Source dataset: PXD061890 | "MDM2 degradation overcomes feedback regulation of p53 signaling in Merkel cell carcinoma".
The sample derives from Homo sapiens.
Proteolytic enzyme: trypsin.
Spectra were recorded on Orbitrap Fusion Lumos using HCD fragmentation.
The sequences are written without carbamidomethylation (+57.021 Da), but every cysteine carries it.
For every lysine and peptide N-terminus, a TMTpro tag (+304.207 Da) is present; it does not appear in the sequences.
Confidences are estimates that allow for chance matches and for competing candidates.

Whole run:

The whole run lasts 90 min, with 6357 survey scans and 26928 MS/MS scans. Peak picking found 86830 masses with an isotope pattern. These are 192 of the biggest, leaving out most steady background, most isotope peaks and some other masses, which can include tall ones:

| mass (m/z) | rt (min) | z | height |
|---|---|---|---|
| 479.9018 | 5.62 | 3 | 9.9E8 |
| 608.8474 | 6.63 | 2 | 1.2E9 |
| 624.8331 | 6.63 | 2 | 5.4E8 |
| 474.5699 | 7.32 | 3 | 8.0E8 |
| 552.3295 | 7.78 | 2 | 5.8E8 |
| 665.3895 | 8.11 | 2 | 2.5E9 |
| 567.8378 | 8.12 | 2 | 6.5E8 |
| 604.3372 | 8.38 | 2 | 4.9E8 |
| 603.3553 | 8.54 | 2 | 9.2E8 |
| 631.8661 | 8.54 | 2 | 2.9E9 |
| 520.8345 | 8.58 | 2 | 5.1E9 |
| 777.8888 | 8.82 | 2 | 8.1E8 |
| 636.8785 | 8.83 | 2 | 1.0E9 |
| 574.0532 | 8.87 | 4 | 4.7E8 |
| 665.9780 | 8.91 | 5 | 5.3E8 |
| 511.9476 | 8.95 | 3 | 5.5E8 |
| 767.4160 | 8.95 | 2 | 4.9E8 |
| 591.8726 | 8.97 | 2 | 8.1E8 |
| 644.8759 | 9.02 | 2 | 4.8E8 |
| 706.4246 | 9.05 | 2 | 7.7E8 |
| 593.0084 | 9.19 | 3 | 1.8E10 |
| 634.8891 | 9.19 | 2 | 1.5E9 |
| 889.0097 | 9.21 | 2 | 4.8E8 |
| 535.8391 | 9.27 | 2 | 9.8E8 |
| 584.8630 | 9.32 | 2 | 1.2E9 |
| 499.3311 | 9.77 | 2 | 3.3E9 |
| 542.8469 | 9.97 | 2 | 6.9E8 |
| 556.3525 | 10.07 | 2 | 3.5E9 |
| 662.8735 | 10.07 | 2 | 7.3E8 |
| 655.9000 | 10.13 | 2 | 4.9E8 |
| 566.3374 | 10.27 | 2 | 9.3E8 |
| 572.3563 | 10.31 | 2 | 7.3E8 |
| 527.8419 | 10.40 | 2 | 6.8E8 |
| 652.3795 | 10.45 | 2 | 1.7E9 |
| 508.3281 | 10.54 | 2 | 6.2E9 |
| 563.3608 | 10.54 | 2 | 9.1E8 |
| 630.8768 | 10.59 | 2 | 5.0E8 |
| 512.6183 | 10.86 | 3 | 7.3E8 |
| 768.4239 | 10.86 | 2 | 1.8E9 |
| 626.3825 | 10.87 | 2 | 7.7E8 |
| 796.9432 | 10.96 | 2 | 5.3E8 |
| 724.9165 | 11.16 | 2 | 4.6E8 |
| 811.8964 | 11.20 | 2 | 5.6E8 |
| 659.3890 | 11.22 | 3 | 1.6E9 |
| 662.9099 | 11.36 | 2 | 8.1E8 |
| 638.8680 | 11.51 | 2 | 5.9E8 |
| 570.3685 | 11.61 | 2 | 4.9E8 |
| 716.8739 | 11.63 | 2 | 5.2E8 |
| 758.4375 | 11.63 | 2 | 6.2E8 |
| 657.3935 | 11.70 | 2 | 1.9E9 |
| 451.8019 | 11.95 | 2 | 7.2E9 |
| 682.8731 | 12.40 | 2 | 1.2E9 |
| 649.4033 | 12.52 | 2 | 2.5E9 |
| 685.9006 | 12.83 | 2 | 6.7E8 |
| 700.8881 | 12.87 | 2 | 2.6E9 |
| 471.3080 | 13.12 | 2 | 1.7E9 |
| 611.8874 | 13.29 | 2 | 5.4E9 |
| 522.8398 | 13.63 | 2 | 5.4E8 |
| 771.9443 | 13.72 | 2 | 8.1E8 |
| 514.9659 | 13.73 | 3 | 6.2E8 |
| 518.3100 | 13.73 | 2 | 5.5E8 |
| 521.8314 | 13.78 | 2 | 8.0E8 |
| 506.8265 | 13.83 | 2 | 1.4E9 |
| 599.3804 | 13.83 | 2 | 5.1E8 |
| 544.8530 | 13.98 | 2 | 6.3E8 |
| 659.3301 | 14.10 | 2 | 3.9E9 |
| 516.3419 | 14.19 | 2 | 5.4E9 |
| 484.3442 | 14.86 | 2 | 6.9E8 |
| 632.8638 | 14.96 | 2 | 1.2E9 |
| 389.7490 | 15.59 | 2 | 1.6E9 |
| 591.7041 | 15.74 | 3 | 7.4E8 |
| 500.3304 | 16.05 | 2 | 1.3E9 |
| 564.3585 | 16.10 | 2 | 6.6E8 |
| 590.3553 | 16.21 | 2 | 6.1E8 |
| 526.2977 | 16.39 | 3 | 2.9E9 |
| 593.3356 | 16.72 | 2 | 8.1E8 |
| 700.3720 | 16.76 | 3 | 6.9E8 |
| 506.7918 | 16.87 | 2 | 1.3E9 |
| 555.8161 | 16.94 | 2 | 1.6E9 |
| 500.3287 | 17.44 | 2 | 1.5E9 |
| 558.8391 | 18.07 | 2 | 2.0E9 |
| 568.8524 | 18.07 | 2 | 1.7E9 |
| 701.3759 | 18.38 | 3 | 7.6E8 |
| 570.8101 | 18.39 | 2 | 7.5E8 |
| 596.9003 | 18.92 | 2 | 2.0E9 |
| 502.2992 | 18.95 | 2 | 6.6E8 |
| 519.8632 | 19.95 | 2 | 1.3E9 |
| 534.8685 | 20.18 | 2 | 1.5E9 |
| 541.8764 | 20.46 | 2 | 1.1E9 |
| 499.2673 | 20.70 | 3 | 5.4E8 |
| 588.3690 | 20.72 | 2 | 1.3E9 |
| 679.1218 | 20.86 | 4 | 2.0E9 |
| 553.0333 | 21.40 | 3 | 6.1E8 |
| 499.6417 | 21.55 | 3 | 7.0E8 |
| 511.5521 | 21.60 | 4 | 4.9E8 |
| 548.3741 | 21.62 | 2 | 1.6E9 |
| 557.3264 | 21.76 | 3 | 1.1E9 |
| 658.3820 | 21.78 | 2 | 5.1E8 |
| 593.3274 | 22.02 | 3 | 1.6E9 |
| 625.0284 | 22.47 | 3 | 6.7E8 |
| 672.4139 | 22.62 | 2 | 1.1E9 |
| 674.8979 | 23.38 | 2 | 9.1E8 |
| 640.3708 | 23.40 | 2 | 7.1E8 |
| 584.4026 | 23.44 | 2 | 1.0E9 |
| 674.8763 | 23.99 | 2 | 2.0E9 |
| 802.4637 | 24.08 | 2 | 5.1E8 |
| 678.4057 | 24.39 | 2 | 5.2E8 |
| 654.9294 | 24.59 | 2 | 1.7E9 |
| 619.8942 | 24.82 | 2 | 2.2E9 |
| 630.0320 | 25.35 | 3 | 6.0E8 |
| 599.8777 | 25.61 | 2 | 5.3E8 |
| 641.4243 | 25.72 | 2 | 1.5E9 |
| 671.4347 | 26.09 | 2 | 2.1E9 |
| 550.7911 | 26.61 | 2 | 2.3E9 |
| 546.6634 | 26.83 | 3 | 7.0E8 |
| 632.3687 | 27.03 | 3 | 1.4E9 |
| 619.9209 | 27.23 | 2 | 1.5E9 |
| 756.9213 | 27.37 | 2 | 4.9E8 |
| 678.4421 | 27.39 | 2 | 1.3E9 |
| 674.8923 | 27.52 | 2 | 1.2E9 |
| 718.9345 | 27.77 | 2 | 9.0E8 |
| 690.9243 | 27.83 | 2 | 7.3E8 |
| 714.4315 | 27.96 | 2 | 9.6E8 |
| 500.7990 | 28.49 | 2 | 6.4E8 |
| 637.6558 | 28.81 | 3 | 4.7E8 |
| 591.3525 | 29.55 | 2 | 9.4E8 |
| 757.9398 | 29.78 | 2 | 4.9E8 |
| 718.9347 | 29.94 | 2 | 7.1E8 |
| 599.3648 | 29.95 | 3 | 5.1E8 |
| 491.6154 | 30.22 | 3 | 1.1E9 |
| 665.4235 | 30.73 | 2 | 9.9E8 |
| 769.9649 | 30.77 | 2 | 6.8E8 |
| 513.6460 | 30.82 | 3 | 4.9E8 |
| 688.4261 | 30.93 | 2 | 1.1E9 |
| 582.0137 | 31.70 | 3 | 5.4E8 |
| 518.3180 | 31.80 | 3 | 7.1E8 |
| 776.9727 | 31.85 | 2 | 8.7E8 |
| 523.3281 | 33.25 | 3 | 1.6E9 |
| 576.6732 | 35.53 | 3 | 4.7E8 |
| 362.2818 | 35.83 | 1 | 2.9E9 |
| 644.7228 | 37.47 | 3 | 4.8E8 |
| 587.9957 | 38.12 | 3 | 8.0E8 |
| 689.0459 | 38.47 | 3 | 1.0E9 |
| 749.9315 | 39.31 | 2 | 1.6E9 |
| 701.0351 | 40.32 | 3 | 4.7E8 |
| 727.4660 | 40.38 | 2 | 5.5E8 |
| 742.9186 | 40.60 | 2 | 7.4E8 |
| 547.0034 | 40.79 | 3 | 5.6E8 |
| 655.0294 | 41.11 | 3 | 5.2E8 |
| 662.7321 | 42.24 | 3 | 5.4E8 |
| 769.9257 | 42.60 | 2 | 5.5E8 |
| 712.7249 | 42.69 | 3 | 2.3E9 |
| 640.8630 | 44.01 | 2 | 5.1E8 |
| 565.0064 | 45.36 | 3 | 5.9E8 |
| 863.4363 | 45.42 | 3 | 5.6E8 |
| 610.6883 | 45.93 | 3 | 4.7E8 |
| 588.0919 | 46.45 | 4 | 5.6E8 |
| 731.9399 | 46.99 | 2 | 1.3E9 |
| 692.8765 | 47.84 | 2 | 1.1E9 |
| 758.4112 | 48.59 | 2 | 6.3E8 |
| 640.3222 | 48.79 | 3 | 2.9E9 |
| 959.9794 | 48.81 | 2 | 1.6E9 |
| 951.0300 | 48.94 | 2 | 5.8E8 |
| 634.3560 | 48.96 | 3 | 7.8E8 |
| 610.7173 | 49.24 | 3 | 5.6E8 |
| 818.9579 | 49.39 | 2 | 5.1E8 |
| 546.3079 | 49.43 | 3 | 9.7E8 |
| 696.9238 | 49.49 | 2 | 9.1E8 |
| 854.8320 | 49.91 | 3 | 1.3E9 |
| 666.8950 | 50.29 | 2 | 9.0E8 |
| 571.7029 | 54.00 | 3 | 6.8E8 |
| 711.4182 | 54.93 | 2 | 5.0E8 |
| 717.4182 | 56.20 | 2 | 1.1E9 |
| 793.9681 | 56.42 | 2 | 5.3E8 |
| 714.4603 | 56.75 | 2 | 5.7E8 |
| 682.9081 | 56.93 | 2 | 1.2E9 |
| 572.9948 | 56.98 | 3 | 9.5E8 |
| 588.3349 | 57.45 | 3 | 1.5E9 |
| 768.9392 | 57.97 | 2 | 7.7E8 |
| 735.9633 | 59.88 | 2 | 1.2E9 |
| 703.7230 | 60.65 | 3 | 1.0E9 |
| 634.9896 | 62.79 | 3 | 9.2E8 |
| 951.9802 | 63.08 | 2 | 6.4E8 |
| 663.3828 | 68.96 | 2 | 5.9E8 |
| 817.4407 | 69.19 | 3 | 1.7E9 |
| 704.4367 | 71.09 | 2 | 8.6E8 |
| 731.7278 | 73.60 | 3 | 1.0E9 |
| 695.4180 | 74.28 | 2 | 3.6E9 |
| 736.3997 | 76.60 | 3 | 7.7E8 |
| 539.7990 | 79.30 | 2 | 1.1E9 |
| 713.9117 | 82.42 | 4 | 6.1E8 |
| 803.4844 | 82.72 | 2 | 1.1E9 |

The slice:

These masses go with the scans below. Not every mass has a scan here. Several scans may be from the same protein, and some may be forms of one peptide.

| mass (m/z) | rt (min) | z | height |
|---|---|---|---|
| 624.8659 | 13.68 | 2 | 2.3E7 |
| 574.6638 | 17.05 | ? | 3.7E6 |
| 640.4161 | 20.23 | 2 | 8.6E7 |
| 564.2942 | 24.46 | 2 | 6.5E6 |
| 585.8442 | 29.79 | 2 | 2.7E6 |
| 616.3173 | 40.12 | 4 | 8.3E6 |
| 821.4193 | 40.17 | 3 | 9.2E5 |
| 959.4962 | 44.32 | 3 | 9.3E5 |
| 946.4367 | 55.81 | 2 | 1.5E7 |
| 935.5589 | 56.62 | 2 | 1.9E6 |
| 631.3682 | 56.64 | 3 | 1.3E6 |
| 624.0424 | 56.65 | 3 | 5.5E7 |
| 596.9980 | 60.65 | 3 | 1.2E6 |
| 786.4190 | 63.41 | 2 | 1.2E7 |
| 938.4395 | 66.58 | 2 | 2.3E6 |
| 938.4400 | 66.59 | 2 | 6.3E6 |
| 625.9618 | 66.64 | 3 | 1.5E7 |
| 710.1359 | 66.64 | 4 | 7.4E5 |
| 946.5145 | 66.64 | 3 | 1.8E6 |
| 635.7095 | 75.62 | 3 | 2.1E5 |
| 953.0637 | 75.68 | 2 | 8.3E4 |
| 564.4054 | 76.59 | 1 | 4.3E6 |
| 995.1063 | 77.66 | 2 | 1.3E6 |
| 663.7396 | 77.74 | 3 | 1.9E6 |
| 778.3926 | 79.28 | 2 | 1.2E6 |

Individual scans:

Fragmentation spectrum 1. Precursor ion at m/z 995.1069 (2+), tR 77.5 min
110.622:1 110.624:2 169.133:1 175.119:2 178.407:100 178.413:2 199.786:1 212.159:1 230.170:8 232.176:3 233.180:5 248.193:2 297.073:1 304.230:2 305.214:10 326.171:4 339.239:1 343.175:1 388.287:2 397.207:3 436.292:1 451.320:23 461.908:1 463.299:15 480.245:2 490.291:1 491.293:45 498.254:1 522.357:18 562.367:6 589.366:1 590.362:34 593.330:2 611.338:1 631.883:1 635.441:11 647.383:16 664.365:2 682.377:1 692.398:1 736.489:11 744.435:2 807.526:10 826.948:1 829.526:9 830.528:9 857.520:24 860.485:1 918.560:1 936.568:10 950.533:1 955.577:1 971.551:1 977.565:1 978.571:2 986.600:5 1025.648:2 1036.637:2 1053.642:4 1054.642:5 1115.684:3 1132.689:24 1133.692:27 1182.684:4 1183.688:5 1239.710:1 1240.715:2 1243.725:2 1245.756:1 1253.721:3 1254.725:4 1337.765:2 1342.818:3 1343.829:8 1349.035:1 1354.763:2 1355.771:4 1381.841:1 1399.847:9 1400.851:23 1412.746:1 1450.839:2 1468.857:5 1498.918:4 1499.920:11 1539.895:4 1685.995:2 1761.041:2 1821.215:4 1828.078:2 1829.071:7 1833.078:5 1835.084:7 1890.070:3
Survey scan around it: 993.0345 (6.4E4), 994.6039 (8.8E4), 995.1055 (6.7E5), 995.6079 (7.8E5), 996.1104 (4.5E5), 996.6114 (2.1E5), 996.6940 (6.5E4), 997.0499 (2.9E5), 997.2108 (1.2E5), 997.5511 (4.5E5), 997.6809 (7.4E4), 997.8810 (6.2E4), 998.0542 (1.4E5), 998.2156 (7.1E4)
Match: WVGPLPVEATLAK (99%)
Peak identities: intact tag = 305.214, int(PVE) = 326.171, int(PVEA) = 397.207, y1 = 451.320, a1 = 463.299, b1 = 491.293, int(PVEAT) = 498.254, y2 = 522.357, a2 = 562.367, b2 = 590.362, int(PVEATL) = 611.338, y3 = 635.441, b3 = 647.383, y4 = 736.489, b4 = 744.435, y5 = 807.526, a5 = 829.526, a5 iso1 = 830.528, b5 = 857.520, y6-H2O = 918.560, y6 = 936.568, prec-NH3 2+ = 986.600, a7 = 1025.648, b7 = 1053.642, y8 = 1132.689, y8 iso1 = 1133.692, b8 = 1182.684, b8 iso1 = 1183.688, b9 = 1253.721, y10 = 1342.818, b10 = 1354.763, y11-H2O = 1381.841, y11 = 1399.847, y12 = 1498.918

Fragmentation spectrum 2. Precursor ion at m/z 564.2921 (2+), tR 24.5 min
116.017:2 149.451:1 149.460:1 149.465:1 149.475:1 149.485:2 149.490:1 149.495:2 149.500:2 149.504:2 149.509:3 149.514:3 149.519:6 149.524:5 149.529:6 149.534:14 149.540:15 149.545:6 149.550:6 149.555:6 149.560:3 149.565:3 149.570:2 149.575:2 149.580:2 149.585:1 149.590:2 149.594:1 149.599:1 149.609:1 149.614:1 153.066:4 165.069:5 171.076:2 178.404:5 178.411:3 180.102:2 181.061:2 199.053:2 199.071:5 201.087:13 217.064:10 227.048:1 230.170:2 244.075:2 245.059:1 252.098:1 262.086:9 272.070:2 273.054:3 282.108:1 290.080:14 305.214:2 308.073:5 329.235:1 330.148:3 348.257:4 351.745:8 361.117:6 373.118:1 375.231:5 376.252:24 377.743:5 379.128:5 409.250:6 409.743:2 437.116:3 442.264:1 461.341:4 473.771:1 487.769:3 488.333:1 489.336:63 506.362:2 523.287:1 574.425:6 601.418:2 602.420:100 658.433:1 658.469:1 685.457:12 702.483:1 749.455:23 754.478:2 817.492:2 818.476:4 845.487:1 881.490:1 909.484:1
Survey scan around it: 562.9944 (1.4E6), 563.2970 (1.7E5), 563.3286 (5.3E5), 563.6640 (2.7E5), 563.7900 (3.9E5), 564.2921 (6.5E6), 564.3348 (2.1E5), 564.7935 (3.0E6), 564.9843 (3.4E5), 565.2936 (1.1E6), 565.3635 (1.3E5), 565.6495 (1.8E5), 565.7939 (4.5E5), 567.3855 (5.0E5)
Match: ALLM[+15.9949]CEA (95%)
Peak identities: y2-H2O = 201.087, int(CE-CO) = 262.086, int(CE-H2O) = 272.070, int(CE) = 290.080, intact tag = 305.214, int(M[+15.9949]C) = 308.073, a1 = 348.257, y3-H2O = 361.117, b1 = 376.252, y3 = 379.128, int(M[+15.9949]CE) = 437.116, a2 = 461.341, b2 = 489.336, a3 = 574.425, b3 = 602.420, b4-CH4SO = 685.457, b4 = 749.455, b5-CH4SO = 845.487, a5 = 881.490, b5 = 909.484

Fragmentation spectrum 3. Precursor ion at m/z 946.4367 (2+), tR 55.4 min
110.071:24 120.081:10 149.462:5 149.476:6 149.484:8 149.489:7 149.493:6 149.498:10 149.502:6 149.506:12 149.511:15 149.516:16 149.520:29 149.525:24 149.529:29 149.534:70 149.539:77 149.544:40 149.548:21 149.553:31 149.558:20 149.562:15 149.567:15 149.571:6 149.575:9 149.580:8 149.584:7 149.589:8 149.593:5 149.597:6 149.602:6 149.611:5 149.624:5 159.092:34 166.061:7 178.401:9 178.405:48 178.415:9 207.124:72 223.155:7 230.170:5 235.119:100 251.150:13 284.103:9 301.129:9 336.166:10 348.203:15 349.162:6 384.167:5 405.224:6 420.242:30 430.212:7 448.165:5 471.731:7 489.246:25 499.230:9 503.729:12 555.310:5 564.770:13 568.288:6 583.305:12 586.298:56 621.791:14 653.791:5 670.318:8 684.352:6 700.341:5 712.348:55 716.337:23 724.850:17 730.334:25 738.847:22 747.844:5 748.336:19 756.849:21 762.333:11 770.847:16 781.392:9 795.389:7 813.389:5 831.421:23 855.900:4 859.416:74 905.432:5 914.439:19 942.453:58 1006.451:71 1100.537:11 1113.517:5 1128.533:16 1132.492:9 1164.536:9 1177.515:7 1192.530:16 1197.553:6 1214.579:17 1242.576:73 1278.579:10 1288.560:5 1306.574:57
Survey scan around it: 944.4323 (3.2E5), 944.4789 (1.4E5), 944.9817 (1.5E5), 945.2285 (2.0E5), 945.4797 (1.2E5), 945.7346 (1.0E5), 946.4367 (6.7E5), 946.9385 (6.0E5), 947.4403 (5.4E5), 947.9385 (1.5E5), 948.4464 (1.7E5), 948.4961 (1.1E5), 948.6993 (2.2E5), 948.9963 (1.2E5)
Match: DYEFM[+15.9949]WNPHLGY (99%)
Peak identities: imm. H = 110.071, imm. F = 120.081, imm. W = 159.092, int(PHL) = 348.203, int(NPH) = 349.162, int(PHLG) = 405.224, b1 = 420.242, int(M[+15.9949]WN) = 448.165, y4 = 489.246, a2 = 555.310, b2 = 583.305, y5 = 586.298, a3 = 684.352, y6 = 700.341, b3 = 712.348, b9-NH3 2+ = 762.333, b9 2+ = 770.847, a4 = 831.421, b11 2+ = 855.900, b4 = 859.416, prec-CH4SO 2+ = 914.439, b5-CH4SO = 942.453, b5 = 1006.451, b6-CH4SO = 1128.533, a6 = 1164.536, b6 = 1192.530, b7-CH4SO = 1242.576, a7 = 1278.579, b7-H2O = 1288.560, b7 = 1306.574

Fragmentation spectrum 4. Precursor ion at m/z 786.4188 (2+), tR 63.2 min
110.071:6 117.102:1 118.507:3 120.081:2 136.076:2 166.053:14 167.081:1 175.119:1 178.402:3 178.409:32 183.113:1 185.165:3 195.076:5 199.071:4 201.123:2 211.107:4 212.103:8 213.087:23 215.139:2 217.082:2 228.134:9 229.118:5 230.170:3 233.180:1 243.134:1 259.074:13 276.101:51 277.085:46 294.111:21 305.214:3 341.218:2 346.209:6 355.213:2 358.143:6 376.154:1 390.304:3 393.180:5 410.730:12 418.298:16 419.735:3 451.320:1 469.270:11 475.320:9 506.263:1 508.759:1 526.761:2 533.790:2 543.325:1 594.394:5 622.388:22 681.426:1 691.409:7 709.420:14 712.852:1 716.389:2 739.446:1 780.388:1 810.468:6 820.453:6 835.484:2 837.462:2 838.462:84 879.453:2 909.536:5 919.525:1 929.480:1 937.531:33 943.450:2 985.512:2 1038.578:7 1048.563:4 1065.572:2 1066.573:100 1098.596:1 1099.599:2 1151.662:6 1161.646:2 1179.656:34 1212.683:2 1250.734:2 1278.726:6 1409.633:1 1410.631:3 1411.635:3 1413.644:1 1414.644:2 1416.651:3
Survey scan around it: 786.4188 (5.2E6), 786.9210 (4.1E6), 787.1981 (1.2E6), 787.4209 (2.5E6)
Match: LGFSEVELVQM[+15.9949] (99%)
Peak identities: imm. F = 120.081, y1 = 166.053, int(SE-H2O) = 199.071, int(EV-CO) = 201.123, int(EV-H2O) = 211.107, int(EL-CO) = 215.139, int(SE) = 217.082, int(VQ) = 228.134, int(EV) = 229.118, int(EL) = 243.134, y2-H2O = 276.101, y2-NH3 = 277.085, y2 = 294.111, intact tag = 305.214, int(LVQ) = 341.218, y3-NH3 = 376.154, a1 = 390.304, y3 = 393.180, b1 = 418.298, b2 = 475.320, y4 = 506.263, a3 = 594.394, b3 = 622.388, a4 = 681.426, b4-H2O = 691.409, b4 = 709.420, a5 = 810.468, b5-H2O = 820.453, b5 = 838.462, a6 = 909.536, b6-H2O = 919.525, b6 = 937.531, a7 = 1038.578, b7-H2O = 1048.563, b7 = 1066.573, a8 = 1151.662, b8-H2O = 1161.646, b8 = 1179.656, a9 = 1250.734, b9 = 1278.726

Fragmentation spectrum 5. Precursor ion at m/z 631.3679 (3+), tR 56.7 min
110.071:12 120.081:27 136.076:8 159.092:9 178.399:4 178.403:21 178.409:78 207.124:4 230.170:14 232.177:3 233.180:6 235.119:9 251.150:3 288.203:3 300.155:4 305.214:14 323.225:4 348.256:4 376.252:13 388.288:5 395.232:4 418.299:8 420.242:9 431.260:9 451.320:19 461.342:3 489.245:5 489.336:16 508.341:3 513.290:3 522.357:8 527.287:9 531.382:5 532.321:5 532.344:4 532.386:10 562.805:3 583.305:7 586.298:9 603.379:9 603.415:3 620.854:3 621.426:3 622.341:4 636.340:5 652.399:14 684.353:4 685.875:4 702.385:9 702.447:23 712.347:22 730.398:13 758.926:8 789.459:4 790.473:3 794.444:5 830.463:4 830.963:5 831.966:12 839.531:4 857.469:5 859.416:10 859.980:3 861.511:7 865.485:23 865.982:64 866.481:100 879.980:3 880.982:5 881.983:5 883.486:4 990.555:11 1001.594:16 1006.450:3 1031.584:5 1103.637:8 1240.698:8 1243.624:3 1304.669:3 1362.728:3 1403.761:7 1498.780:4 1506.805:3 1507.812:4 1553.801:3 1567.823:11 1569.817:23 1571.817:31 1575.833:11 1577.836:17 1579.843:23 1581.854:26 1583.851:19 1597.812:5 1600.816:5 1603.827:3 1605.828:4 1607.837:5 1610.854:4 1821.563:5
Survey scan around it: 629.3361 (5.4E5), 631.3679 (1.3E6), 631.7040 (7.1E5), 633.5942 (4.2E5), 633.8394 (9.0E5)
Match: AIYHLEAFVAK plus a sodium ion in place of a proton (+21.982 Da), site not determined (90%)
Peak identities: imm. H = 110.071, imm. F = 120.081, imm. Y = 136.076, intact tag = 305.214, a1 = 348.256, b1 = 376.252, b4 2+ = 395.232, y1 = 451.320, a2 = 461.342, b2 = 489.336, y2 = 522.357, b6 2+ = 527.287, b7 2+ = 562.805, y3-H2O = 603.415, y8 2+ = 620.854, y3 = 621.426, b8 2+ = 636.340, b3 = 652.399, b9 2+ = 685.875, y9 2+ = 702.385, y10 2+ = 758.926, b4 = 789.459, y5 = 839.531, y6 = 990.555, y7 = 1103.637, y8 = 1240.698, y9 = 1403.761

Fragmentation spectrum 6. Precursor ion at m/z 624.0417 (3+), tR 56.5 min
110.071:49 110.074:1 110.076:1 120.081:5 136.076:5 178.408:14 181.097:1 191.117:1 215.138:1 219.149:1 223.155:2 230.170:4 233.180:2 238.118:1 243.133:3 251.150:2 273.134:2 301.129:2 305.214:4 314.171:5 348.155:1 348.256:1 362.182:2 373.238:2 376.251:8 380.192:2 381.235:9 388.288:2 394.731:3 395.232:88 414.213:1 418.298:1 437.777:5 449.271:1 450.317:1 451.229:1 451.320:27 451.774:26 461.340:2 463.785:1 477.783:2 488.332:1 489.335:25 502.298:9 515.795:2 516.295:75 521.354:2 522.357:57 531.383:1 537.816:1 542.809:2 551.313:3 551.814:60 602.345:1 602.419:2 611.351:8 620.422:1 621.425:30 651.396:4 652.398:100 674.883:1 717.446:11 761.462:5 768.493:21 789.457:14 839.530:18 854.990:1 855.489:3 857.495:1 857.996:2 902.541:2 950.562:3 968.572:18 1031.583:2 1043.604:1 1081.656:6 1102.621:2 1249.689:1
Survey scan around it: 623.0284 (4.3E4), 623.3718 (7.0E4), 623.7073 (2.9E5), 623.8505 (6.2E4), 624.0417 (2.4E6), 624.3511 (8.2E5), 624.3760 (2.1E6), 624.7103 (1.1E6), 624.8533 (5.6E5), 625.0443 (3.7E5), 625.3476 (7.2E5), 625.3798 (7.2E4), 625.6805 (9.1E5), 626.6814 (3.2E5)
Relative to scan 5, this peptide measures about 21.98 Da lighter. Recurring here: scan 5's b2, b3, b4, b4 2+, y1, y2, y3 and y5. Moved by the same mass, divided by the ion's charge: that scan's b6 2+ to 516.295, b7 2+ to 551.814, b9 2+ to 674.883, y6 to 968.572, y7 to 1081.656.
Match: AIYHLEAFVAK (99%)
Peak identities: imm. H = 110.071, imm. F = 120.081, imm. Y = 136.076, int(LE-CO) = 215.138, int(HL-CO) = 223.155, int(LE) = 243.133, int(HL) = 251.150, int(YH-CO) = 273.134, int(YH) = 301.129, intact tag = 305.214, int(LEA) = 314.171, int(EAF) = 348.155, a1 = 348.256, int(HLE-H2O) = 362.182, b1 = 376.251, int(HLE) = 380.192, b4 2+ = 395.232, int(IYH) = 414.213, int(HLEA) = 451.229, y1 = 451.320, b5 2+ = 451.774, a2 = 461.340, b2 = 489.335, b6 2+ = 516.295, y2 = 522.357, b7-H2O 2+ = 542.809, b7 2+ = 551.814, y3 = 621.425, b3 = 652.398, b9 2+ = 674.883, a4 = 761.462, y4 = 768.493, b4 = 789.457, y5 = 839.530, b5 = 902.541, y6-H2O = 950.562, y6 = 968.572, b6 = 1031.583, y7 = 1081.656, b7 = 1102.621, b8 = 1249.689

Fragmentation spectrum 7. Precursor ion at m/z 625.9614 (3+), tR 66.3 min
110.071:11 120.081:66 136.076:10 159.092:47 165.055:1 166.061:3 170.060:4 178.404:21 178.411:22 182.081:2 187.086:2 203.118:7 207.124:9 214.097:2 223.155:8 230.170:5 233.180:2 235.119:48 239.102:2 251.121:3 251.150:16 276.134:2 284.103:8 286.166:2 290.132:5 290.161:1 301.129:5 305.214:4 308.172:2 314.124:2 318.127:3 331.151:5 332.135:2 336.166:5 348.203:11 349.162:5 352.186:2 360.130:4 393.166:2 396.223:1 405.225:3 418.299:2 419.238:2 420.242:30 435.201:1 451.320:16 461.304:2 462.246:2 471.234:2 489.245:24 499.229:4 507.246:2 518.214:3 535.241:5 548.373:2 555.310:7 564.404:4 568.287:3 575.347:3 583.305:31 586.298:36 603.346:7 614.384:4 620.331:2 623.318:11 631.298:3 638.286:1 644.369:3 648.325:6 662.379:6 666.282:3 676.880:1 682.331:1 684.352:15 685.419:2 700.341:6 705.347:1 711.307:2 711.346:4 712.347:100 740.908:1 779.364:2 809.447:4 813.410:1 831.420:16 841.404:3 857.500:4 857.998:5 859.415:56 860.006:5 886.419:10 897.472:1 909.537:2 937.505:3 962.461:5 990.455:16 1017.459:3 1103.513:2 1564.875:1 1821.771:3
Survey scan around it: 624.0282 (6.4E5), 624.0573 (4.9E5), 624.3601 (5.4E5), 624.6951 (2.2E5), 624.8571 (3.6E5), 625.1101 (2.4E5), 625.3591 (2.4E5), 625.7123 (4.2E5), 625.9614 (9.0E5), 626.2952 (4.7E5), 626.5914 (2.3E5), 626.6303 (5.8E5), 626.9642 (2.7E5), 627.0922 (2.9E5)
Compared with scan 3, this peptide measures about 16.00 Da lighter. Recurring here: scan 3's b1, b2, b3, b4, y4, y5 and y6. Shifted by that mass: scan 3's b5 to 990.455.
Match: DYEFMWNPHLGY (99%)
Peak identities: imm. H = 110.071, imm. F = 120.081, imm. Y = 136.076, imm. W = 159.092, y1 = 182.081, int(PH-CO) = 207.124, int(HL-CO) = 223.155, int(PH) = 235.119, y2 = 239.102, int(HL) = 251.150, int(MW-CO) = 290.132, int(WN) = 301.129, intact tag = 305.214, int(HLG) = 308.172, int(MW) = 318.127, int(PHL) = 348.203, int(NPH) = 349.162, y3 = 352.186, int(PHLG) = 405.225, b1 = 420.242, y7-NH3 2+ = 435.201, int(NPHL) = 462.246, y4-H2O = 471.234, y4 = 489.245, int(WNPH) = 535.241, a2 = 555.310, b2 = 583.305, y5 = 586.298, y10-H2O 2+ = 638.286, a3 = 684.352, y6 = 700.341, b3 = 712.347, a4 = 831.420, b4-H2O = 841.404, b4 = 859.415, y7 = 886.419, a5 = 962.461, b5 = 990.455, y8 = 1017.459

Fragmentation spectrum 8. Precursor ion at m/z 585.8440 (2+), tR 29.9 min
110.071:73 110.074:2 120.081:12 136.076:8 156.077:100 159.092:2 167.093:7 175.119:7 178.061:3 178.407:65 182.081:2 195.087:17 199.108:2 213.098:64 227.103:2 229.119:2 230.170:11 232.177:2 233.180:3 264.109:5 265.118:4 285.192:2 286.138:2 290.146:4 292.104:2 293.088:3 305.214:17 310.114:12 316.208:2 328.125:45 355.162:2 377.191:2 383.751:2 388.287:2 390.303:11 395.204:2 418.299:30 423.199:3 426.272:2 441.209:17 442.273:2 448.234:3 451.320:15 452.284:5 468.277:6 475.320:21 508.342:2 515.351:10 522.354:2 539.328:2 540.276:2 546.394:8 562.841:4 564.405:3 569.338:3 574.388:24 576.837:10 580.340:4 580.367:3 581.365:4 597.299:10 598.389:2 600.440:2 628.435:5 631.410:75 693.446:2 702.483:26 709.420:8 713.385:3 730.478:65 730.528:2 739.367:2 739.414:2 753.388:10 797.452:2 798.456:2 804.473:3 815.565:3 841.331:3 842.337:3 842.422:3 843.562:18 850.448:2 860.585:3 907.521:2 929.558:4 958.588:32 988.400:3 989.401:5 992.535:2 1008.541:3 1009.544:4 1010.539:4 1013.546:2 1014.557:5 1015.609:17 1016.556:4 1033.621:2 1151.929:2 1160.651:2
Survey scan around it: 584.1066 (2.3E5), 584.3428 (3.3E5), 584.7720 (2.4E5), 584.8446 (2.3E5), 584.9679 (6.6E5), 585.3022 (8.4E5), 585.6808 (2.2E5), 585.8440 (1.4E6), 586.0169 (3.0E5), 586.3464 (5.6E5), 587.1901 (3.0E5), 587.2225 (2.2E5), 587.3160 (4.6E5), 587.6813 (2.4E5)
Match: IGVGVIDGH (99%)
Peak identities: imm. H = 110.071, y1 = 156.077, y2-H2O = 195.087, y2 = 213.098, int(ID) = 229.119, int(IDG) = 286.138, y6-H2O 2+ = 290.146, intact tag = 305.214, y3-H2O = 310.114, y3 = 328.125, a1 = 390.303, b1 = 418.299, y4-H2O = 423.199, y4 = 441.209, b2 = 475.320, y5 = 540.276, a3 = 546.394, b3 = 574.388, prec-H2O 2+ = 576.837, y6 = 597.299, b4 = 631.410, a5 = 702.483, b5 = 730.478, y8 = 753.388, a6 = 815.565, b6 = 843.562, b7 = 958.588, b8 = 1015.609

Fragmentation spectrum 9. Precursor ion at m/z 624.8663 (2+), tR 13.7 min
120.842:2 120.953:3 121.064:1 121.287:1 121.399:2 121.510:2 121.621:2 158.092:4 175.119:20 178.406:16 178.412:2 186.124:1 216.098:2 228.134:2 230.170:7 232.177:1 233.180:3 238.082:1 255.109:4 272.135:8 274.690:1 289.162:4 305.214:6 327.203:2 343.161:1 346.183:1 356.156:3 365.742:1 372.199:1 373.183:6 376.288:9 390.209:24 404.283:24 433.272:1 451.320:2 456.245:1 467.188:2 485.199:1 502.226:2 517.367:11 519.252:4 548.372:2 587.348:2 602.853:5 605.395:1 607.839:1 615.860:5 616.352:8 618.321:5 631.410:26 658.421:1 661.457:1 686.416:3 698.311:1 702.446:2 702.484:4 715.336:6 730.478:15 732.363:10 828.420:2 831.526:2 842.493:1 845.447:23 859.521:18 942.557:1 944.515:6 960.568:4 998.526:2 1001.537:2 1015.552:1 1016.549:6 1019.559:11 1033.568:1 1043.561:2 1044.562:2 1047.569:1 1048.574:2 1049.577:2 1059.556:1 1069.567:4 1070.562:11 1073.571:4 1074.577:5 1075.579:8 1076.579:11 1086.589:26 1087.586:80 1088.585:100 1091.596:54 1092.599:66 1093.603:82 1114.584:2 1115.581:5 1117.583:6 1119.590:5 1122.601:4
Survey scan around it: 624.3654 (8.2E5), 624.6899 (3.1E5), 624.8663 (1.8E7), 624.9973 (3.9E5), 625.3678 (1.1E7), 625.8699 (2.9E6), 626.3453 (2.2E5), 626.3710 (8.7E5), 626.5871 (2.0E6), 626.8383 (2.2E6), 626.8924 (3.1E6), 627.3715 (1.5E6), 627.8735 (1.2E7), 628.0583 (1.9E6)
Match: VINVETNR (99%)
Peak identities: y1-NH3 = 158.092, y1 = 175.119, y2-NH3 = 272.135, y2 = 289.162, intact tag = 305.214, int(INV) = 327.203, int(NVE) = 343.161, y3-H2O = 372.199, y3-NH3 = 373.183, a1 = 376.288, y3 = 390.209, b1 = 404.283, int(INVE) = 456.245, y4-NH3 = 502.226, b2 = 517.367, y4 = 519.252, prec-H2O 2+ = 615.860, prec-NH3 2+ = 616.352, y5 = 618.321, b3 = 631.410, a4 = 702.484, y6-NH3 = 715.336, b4 = 730.478, y6 = 732.363, y7-NH3 = 828.420, a5 = 831.526, b5-NH3 = 842.493, y7 = 845.447, b5 = 859.521, b6-H2O = 942.557, b6 = 960.568

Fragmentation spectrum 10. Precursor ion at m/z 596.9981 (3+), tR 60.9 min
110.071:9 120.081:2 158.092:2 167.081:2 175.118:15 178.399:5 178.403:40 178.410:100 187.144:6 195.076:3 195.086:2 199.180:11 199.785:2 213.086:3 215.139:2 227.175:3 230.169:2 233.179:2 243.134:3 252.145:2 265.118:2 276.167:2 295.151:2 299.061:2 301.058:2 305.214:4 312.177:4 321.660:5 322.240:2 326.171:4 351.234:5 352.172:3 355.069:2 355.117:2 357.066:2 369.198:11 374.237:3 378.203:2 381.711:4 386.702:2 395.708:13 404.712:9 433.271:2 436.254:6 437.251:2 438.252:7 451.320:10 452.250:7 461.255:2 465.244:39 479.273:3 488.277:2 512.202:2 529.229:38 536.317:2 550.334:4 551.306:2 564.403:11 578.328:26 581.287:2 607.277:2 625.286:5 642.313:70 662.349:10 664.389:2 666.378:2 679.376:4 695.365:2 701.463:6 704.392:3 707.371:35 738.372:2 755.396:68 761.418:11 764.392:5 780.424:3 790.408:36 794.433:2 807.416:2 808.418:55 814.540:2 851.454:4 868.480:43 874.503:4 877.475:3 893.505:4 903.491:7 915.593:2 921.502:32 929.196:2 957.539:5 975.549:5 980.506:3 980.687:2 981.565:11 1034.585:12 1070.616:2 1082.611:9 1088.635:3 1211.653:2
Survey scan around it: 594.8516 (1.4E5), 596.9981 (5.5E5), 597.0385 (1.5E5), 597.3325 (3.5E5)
Match: CLETLLILCGHR (99%)
Peak identities: imm. H = 110.071, y1-NH3 = 158.092, y1 = 175.118, int(TL-CO) = 187.144, int(GH) = 195.086, int(LL-CO) = 199.180, int(TL) = 215.139, int(LL) = 227.175, int(LE) = 243.134, y4 2+ = 265.118, y2-NH3 = 295.151, intact tag = 305.214, y2 = 312.177, y5 2+ = 321.660, y3-NH3 = 352.172, int(CGH) = 355.117, y3 = 369.198, y6 2+ = 378.203, a1 = 437.251, b1 = 465.244, y4-NH3 = 512.202, y4 = 529.229, a2 = 550.334, b2 = 578.328, y5-NH3 = 625.286, y5 = 642.313, a3 = 679.376, b3 = 707.371, y6-NH3 = 738.372, y6 = 755.396, a4 = 780.424, b4-H2O = 790.408, b4 = 808.418, y7-NH3 = 851.454, y7 = 868.480, a5 = 893.505, b5-H2O = 903.491, b5 = 921.502, y8 = 981.565, b6 = 1034.585, y9 = 1082.611, y10 = 1211.653
Looks chimeric with: MPEVITIHLK, charge 3, m/z 597.03; its peaks: y1 = 451.320, y2 = 564.403, b3 = 662.349, y3 = 701.463, b4 = 761.418, y4 = 814.540, b5 = 874.503, y5 = 915.593, b6 = 975.549, b7 = 1088.635

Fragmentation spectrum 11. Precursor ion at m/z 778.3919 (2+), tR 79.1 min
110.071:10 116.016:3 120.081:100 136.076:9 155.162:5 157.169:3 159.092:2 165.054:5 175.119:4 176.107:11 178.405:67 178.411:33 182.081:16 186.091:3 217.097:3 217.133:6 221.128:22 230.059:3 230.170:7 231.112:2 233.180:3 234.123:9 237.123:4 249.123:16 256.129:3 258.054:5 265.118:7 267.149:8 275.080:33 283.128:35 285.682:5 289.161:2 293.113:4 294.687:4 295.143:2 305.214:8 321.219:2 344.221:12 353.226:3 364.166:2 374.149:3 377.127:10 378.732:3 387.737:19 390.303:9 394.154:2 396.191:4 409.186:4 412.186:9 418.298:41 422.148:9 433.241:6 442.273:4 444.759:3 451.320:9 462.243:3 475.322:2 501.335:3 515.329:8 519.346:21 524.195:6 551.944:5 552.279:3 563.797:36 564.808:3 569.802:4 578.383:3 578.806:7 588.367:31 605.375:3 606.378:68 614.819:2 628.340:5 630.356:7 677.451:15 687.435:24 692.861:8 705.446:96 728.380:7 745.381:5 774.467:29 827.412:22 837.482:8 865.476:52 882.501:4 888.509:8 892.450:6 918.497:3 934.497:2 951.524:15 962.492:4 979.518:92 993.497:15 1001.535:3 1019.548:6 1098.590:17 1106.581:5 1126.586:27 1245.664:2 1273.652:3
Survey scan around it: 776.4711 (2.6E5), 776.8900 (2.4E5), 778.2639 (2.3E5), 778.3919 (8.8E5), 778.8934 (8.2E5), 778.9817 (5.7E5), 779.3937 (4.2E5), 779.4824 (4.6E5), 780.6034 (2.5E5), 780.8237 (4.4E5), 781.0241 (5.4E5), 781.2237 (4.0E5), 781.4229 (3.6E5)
Match: ITSVCNFFTY (99%)
Peak identities: imm. F = 120.081, imm. Y = 136.076, y1 = 182.081, int(FT-CO) = 221.128, int(FT-H2O) = 231.112, int(FT) = 249.123, y2-H2O = 265.118, int(FF-CO) = 267.149, int(CN) = 275.080, y2 = 283.128, int(FF) = 295.143, intact tag = 305.214, int(VCN) = 374.149, a1 = 390.303, int(FFT) = 396.191, int(NFF) = 409.186, y3-H2O = 412.186, b1 = 418.298, int(CNF) = 422.148, b2-H2O = 501.335, b2 = 519.346, a3 = 578.383, b3-H2O = 588.367, b3 = 606.378, a4 = 677.451, b4-H2O = 687.435, b4 = 705.446, a5 = 837.482, b5 = 865.476, a6 = 951.524, b6-NH3 = 962.492, b6 = 979.518, a7 = 1098.590, b7 = 1126.586, a8 = 1245.664, b8 = 1273.652

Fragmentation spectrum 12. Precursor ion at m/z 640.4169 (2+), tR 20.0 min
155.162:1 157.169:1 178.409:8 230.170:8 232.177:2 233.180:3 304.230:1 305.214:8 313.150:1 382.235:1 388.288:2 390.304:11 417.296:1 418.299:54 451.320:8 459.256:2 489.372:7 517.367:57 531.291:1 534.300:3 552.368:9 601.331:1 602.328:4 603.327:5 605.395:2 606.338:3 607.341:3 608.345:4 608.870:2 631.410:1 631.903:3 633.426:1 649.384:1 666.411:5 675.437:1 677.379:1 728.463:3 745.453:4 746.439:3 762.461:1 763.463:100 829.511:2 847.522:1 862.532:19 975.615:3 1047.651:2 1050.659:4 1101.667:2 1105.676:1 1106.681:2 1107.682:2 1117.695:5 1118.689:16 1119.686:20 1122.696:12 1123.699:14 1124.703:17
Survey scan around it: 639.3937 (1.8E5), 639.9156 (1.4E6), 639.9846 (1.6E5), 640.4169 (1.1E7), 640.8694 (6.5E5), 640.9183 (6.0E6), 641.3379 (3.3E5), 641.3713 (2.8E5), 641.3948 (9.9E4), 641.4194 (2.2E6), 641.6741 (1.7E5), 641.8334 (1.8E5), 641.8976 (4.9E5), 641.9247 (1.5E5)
Match: LVTGPGK (70%) or something unlisted (30%)
Peak identities: intact tag = 305.214, int(TGPG) = 313.150, y5 2+ = 382.235, a1 = 390.304, b1 = 418.299, y1 = 451.320, a2 = 489.372, b2 = 517.367, y3 = 605.395, prec-H2O 2+ = 631.410, prec-NH3 2+ = 631.903, b4 = 675.437, y5-H2O = 745.453, y5-NH3 = 746.439, y5 = 763.463, b6 = 829.511, y6 = 862.532

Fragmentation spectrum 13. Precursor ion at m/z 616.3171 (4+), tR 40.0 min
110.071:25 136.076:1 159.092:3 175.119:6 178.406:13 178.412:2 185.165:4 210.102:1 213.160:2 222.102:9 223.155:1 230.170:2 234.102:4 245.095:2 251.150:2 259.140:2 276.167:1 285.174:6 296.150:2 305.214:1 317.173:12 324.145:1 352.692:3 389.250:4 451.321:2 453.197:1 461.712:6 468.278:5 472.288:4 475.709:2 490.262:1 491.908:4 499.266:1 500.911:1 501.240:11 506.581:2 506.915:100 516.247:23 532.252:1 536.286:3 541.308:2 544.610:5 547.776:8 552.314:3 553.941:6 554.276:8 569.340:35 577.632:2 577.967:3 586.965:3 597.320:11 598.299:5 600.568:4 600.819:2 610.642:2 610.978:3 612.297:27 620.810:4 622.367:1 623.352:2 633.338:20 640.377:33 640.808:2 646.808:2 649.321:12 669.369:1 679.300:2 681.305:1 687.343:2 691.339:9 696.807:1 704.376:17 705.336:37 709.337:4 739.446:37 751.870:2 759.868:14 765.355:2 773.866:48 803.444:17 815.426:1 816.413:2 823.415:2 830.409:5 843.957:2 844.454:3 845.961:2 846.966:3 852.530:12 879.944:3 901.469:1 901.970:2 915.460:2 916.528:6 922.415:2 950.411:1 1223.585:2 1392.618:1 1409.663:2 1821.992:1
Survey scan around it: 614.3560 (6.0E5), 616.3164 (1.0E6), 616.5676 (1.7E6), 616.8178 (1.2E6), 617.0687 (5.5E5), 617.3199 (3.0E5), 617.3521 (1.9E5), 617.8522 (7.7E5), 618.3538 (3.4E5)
Match: YEPERDEWHLVAPM[+15.9949]LTR (99%)
Peak identities: imm. H = 110.071, imm. Y = 136.076, imm. W = 159.092, y1 = 175.119, int(LV-CO) = 185.165, int(LV) = 213.160, int(HL-CO) = 223.155, int(PM[+15.9949]) = 245.095, int(HL) = 251.150, y2-NH3 = 259.140, y2 = 276.167, y5-CH4SO 2+ = 285.174, int(WH-CO) = 296.150, intact tag = 305.214, y5 2+ = 317.173, int(WH) = 324.145, y6 2+ = 352.692, y3 = 389.250, b1 = 468.278, y4-CH4SO = 472.288, b5 2+ = 490.262, b9 3+ = 516.247, y4 = 536.286, b6 2+ = 547.776, b10 3+ = 553.941, b10 3+ iso1 = 554.276, y5-CH4SO = 569.340, b11 3+ = 586.965, b2 = 597.320, b12 3+ = 610.642, b12 3+ iso1 = 610.978, b7 2+ = 612.297, y5 = 633.338, y6-CH4SO = 640.377, y6-NH3 = 687.343, y6 = 704.376, b8 2+ = 705.336, y7-CH4SO = 739.446, b9-NH3 2+ = 765.355, b9 2+ = 773.866, y7 = 803.444, b4 = 823.415, b10 2+ = 830.409, y8-CH4SO = 852.530, b11 2+ = 879.944, b12 2+ = 915.460, y8 = 916.528, b7 = 1223.585, b8 = 1409.663

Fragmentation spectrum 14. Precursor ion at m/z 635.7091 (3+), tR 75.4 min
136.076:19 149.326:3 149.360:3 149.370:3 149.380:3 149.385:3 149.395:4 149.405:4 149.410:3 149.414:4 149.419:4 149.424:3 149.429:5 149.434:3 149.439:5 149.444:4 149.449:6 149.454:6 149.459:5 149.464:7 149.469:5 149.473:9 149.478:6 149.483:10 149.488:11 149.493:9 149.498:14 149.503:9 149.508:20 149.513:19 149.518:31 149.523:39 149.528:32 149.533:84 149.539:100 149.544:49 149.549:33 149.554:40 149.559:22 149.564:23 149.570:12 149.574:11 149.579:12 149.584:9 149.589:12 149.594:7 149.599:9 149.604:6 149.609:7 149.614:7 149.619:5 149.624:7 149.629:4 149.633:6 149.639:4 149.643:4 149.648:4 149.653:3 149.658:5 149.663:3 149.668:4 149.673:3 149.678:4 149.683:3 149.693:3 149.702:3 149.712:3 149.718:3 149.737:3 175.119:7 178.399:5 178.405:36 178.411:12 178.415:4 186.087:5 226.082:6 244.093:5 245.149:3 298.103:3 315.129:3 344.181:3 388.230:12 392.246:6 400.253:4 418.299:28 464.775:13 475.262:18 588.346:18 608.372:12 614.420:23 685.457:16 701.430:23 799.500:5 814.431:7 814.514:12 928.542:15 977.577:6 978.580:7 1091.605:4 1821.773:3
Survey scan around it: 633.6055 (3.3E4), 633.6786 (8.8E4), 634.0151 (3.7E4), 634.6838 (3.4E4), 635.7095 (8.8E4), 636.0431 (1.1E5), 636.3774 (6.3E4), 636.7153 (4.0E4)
Match: LPVANEYLLLSGGVR (99%)
Peak identities: imm. Y = 136.076, y1 = 175.119, y4 = 388.230, b1 = 418.299, y5 = 475.262, y6 = 588.346, b3 = 614.420, b4 = 685.457, y7 = 701.430, b5 = 799.500, y8 = 814.514, b6 = 928.542, y9 = 977.577, y9 iso1 = 978.580, b7 = 1091.605

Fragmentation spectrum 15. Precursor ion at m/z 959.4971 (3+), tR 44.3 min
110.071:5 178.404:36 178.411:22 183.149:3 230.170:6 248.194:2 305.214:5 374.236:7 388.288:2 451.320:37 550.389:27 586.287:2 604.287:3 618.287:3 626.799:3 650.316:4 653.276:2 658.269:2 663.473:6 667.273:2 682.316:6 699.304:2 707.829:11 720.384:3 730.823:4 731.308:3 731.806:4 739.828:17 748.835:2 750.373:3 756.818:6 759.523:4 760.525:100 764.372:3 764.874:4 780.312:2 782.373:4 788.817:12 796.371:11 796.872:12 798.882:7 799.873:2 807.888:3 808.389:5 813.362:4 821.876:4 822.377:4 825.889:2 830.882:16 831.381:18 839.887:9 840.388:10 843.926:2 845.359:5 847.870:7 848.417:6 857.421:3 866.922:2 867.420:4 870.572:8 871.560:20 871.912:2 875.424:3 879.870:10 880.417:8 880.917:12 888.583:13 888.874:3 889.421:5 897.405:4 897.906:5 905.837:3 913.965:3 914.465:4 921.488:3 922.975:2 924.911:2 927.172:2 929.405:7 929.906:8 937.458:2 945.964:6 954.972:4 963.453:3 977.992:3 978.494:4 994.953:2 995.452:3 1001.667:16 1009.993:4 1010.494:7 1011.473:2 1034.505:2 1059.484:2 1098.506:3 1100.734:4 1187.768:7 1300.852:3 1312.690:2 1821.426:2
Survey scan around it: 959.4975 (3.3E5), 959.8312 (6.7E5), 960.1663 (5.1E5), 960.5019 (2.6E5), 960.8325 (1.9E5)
Match: S[+79.9663]TSSAM[+15.9949]SGSHQDLSVIQPIVK (80%) or STS[+79.9663]SAM[+15.9949]SGSHQDLSVIQPIVK (10%) or STSS[+79.9663]AM[+15.9949]SGSHQDLSVIQPIVK (5%)
The peaks do not settle the modification site.
Peak identities under the best match: imm. H = 110.071, intact tag = 305.214, y1 = 451.320, y2 = 550.389, b10-H3PO4 2+ = 618.287, b10-H2O 2+ = 658.269, y3 = 663.473, b10 2+ = 667.273, b11-H3PO4 2+ = 682.316, b5-H3PO4 = 720.384, b11 2+ = 731.308, b11 2+ iso1 = 731.806, b12-H3PO4 2+ = 739.828, y4 = 760.525, b12 2+ = 788.817, b13-H3PO4 2+ = 796.371, b13-H3PO4 2+ iso1 = 796.872, b14-H3PO4 2+ = 839.887, b14-H3PO4 2+ iso1 = 840.388, b13 2+ = 845.359, b6-H3PO4 = 867.420, y5-NH3 = 871.560, b14-H2O 2+ = 879.870, y5 = 888.583, b14 2+ = 888.874, b15-H3PO4 2+ = 889.421, b15-H2O 2+ = 929.405, b15-H2O 2+ iso1 = 929.906, b16-H3PO4 2+ = 945.964, b16 2+ = 994.953, b16 2+ iso1 = 995.452, y6 = 1001.667, b17-H3PO4 2+ = 1009.993, b17-H3PO4 2+ iso1 = 1010.494, b8-H3PO4 = 1011.473, b9-H3PO4 = 1098.506, y7 = 1100.734, y8 = 1187.768, y9 = 1300.852

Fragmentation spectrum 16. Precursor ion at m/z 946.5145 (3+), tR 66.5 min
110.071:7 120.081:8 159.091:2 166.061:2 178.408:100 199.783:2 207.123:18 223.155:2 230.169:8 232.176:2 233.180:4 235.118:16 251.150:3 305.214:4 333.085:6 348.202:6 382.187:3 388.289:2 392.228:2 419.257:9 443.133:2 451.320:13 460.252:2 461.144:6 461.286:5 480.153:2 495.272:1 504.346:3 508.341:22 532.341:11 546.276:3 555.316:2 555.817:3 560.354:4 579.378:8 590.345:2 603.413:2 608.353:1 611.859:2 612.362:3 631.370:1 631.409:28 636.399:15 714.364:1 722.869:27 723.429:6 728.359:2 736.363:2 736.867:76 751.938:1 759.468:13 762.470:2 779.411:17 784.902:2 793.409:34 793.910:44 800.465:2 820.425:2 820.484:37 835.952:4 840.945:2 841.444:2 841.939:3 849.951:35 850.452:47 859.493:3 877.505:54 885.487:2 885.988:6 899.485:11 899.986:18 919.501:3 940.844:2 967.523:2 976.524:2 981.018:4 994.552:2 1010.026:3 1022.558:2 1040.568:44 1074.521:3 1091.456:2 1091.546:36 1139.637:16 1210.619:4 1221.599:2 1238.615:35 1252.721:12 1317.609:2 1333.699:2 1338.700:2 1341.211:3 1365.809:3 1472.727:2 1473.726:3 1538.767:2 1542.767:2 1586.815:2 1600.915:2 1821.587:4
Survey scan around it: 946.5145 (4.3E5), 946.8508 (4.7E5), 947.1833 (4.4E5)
Match: NLVQCGDFPHLLVYGPSGAGK (99%)
Peak identities: imm. H = 110.071, imm. F = 120.081, int(PH-CO) = 207.123, int(HL-CO) = 223.155, int(PH) = 235.118, int(HL) = 251.150, intact tag = 305.214, int(CGD) = 333.085, int(PHL) = 348.202, int(FPH) = 382.187, b1 = 419.257, y1 = 451.320, int(QCGD) = 461.144, int(PHLL) = 461.286, int(CGDF) = 480.153, int(FPHL) = 495.272, a2 = 504.346, y2 = 508.341, b2 = 532.341, int(PHLLV) = 560.354, y3 = 579.378, a3 = 603.413, b3 = 631.409, y4 = 636.399, y5 = 723.429, b10-NH3 2+ = 728.359, b10 2+ = 736.867, y12 2+ = 751.938, b4 = 759.468, b11-NH3 2+ = 784.902, b11 2+ = 793.409, b11 2+ iso1 = 793.910, y13 2+ = 800.465, y6 = 820.484, b12-H2O 2+ = 840.945, b12-NH3 2+ = 841.444, b12-NH3 2+ iso1 = 841.939, b12 2+ = 849.951, b12 2+ iso1 = 850.452, y7-H2O = 859.493, y7 = 877.505, b13 2+ = 899.485, b13 2+ iso1 = 899.986, b5 = 919.501, prec-NH3 3+ = 940.844, b6 = 976.524, b14 2+ = 981.018, y8-H2O = 1022.558, y8 = 1040.568, b7-NH3 = 1074.521, b7 = 1091.546, y9 = 1139.637, a8 = 1210.619, b8-NH3 = 1221.599, b8 = 1238.615, y10 = 1252.721, y11 = 1365.809, b10 = 1472.727, b10 iso1 = 1473.726

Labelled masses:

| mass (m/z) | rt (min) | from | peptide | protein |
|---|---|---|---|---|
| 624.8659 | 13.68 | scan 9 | VINVETNR | PPWD1 |
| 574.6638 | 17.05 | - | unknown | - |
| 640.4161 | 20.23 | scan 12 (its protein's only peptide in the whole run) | LVTGPGK (uncertain) | TWNK, if the peptide is right (rests on one peptide) |
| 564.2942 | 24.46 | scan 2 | ALLM[+15.9949]CEA | RFC3 |
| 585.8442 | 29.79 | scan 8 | IGVGVIDGH | KEAP1 |
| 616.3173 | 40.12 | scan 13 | YEPERDEWHLVAPM[+15.9949]LTR | KEAP1 |
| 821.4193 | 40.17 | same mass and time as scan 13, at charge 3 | YEPERDEWHLVAPM[+15.9949]LTR | KEAP1 |
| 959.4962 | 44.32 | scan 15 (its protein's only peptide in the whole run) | S[+79.9663]TSSAM[+15.9949]SGSHQDLSVIQPIVK (site uncertain) | RAB3IP (rests on one peptide) |
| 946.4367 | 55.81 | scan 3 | DYEFM[+15.9949]WNPHLGY | CKB |
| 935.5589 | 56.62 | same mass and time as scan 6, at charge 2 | AIYHLEAFVAK | RFC3 |
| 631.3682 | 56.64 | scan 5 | AIYHLEAFVAK and a sodium ion in place of a proton (+21.982 Da), position not fixed by the fragments | RFC3 |
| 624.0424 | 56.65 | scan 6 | AIYHLEAFVAK | RFC3 |
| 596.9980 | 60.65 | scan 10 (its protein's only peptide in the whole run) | CLETLLILCGHR | GMIP (rests on one peptide) |
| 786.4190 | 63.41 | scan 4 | LGFSEVELVQM[+15.9949] | CKB |
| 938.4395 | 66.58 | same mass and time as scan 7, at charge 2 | DYEFMWNPHLGY | CKB |
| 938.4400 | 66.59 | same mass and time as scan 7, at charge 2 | DYEFMWNPHLGY | CKB |
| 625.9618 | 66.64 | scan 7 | DYEFMWNPHLGY | CKB |
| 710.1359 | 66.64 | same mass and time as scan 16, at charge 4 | NLVQCGDFPHLLVYGPSGAGK | RFC3 |
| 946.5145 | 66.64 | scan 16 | NLVQCGDFPHLLVYGPSGAGK | RFC3 |
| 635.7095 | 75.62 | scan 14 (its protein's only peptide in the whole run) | LPVANEYLLLSGGVR | MB21D2 (rests on one peptide) |
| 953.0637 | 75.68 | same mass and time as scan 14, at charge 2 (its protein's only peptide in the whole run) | LPVANEYLLLSGGVR | MB21D2 (rests on one peptide) |
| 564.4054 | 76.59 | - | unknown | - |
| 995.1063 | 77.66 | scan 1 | WVGPLPVEATLAK | PPWD1 |
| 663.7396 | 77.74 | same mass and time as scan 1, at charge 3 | WVGPLPVEATLAK | PPWD1 |
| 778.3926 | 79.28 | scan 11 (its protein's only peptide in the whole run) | ITSVCNFFTY | RAB3IP (rests on one peptide) |

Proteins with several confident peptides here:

- Scans 1 and 9: 2 peptides of Peptidylprolyl isomerase domain and WD repeat-containing protein 1 (PPWD1, Q96BP3). These scans cover residues 50-62 and 380-387 of its 646 residues.
- Scans 2, 5, 6 and 16: 3 peptides of Replication factor C subunit 3 (RFC3, P40938). These scans cover residues 28-48, 226-232 and 328-338 of its 356 residues.
- Scans 3, 4 and 7: 2 peptides of Creatine kinase B-type (CKB, P12277). These scans cover residues 268-279 and 342-352 of its 381 residues.
- Scans 8 and 13: 2 peptides of Kelch-like ECH-associated protein 1 (KEAP1, Q14145). These scans cover residues 416-424 and 443-459 of its 624 residues.
- Scans 11 and 15: 2 peptides of Rab-3A-interacting protein (RAB3IP, Q96QF0). These scans cover residues 288-308 and 427-436 of its 476 residues.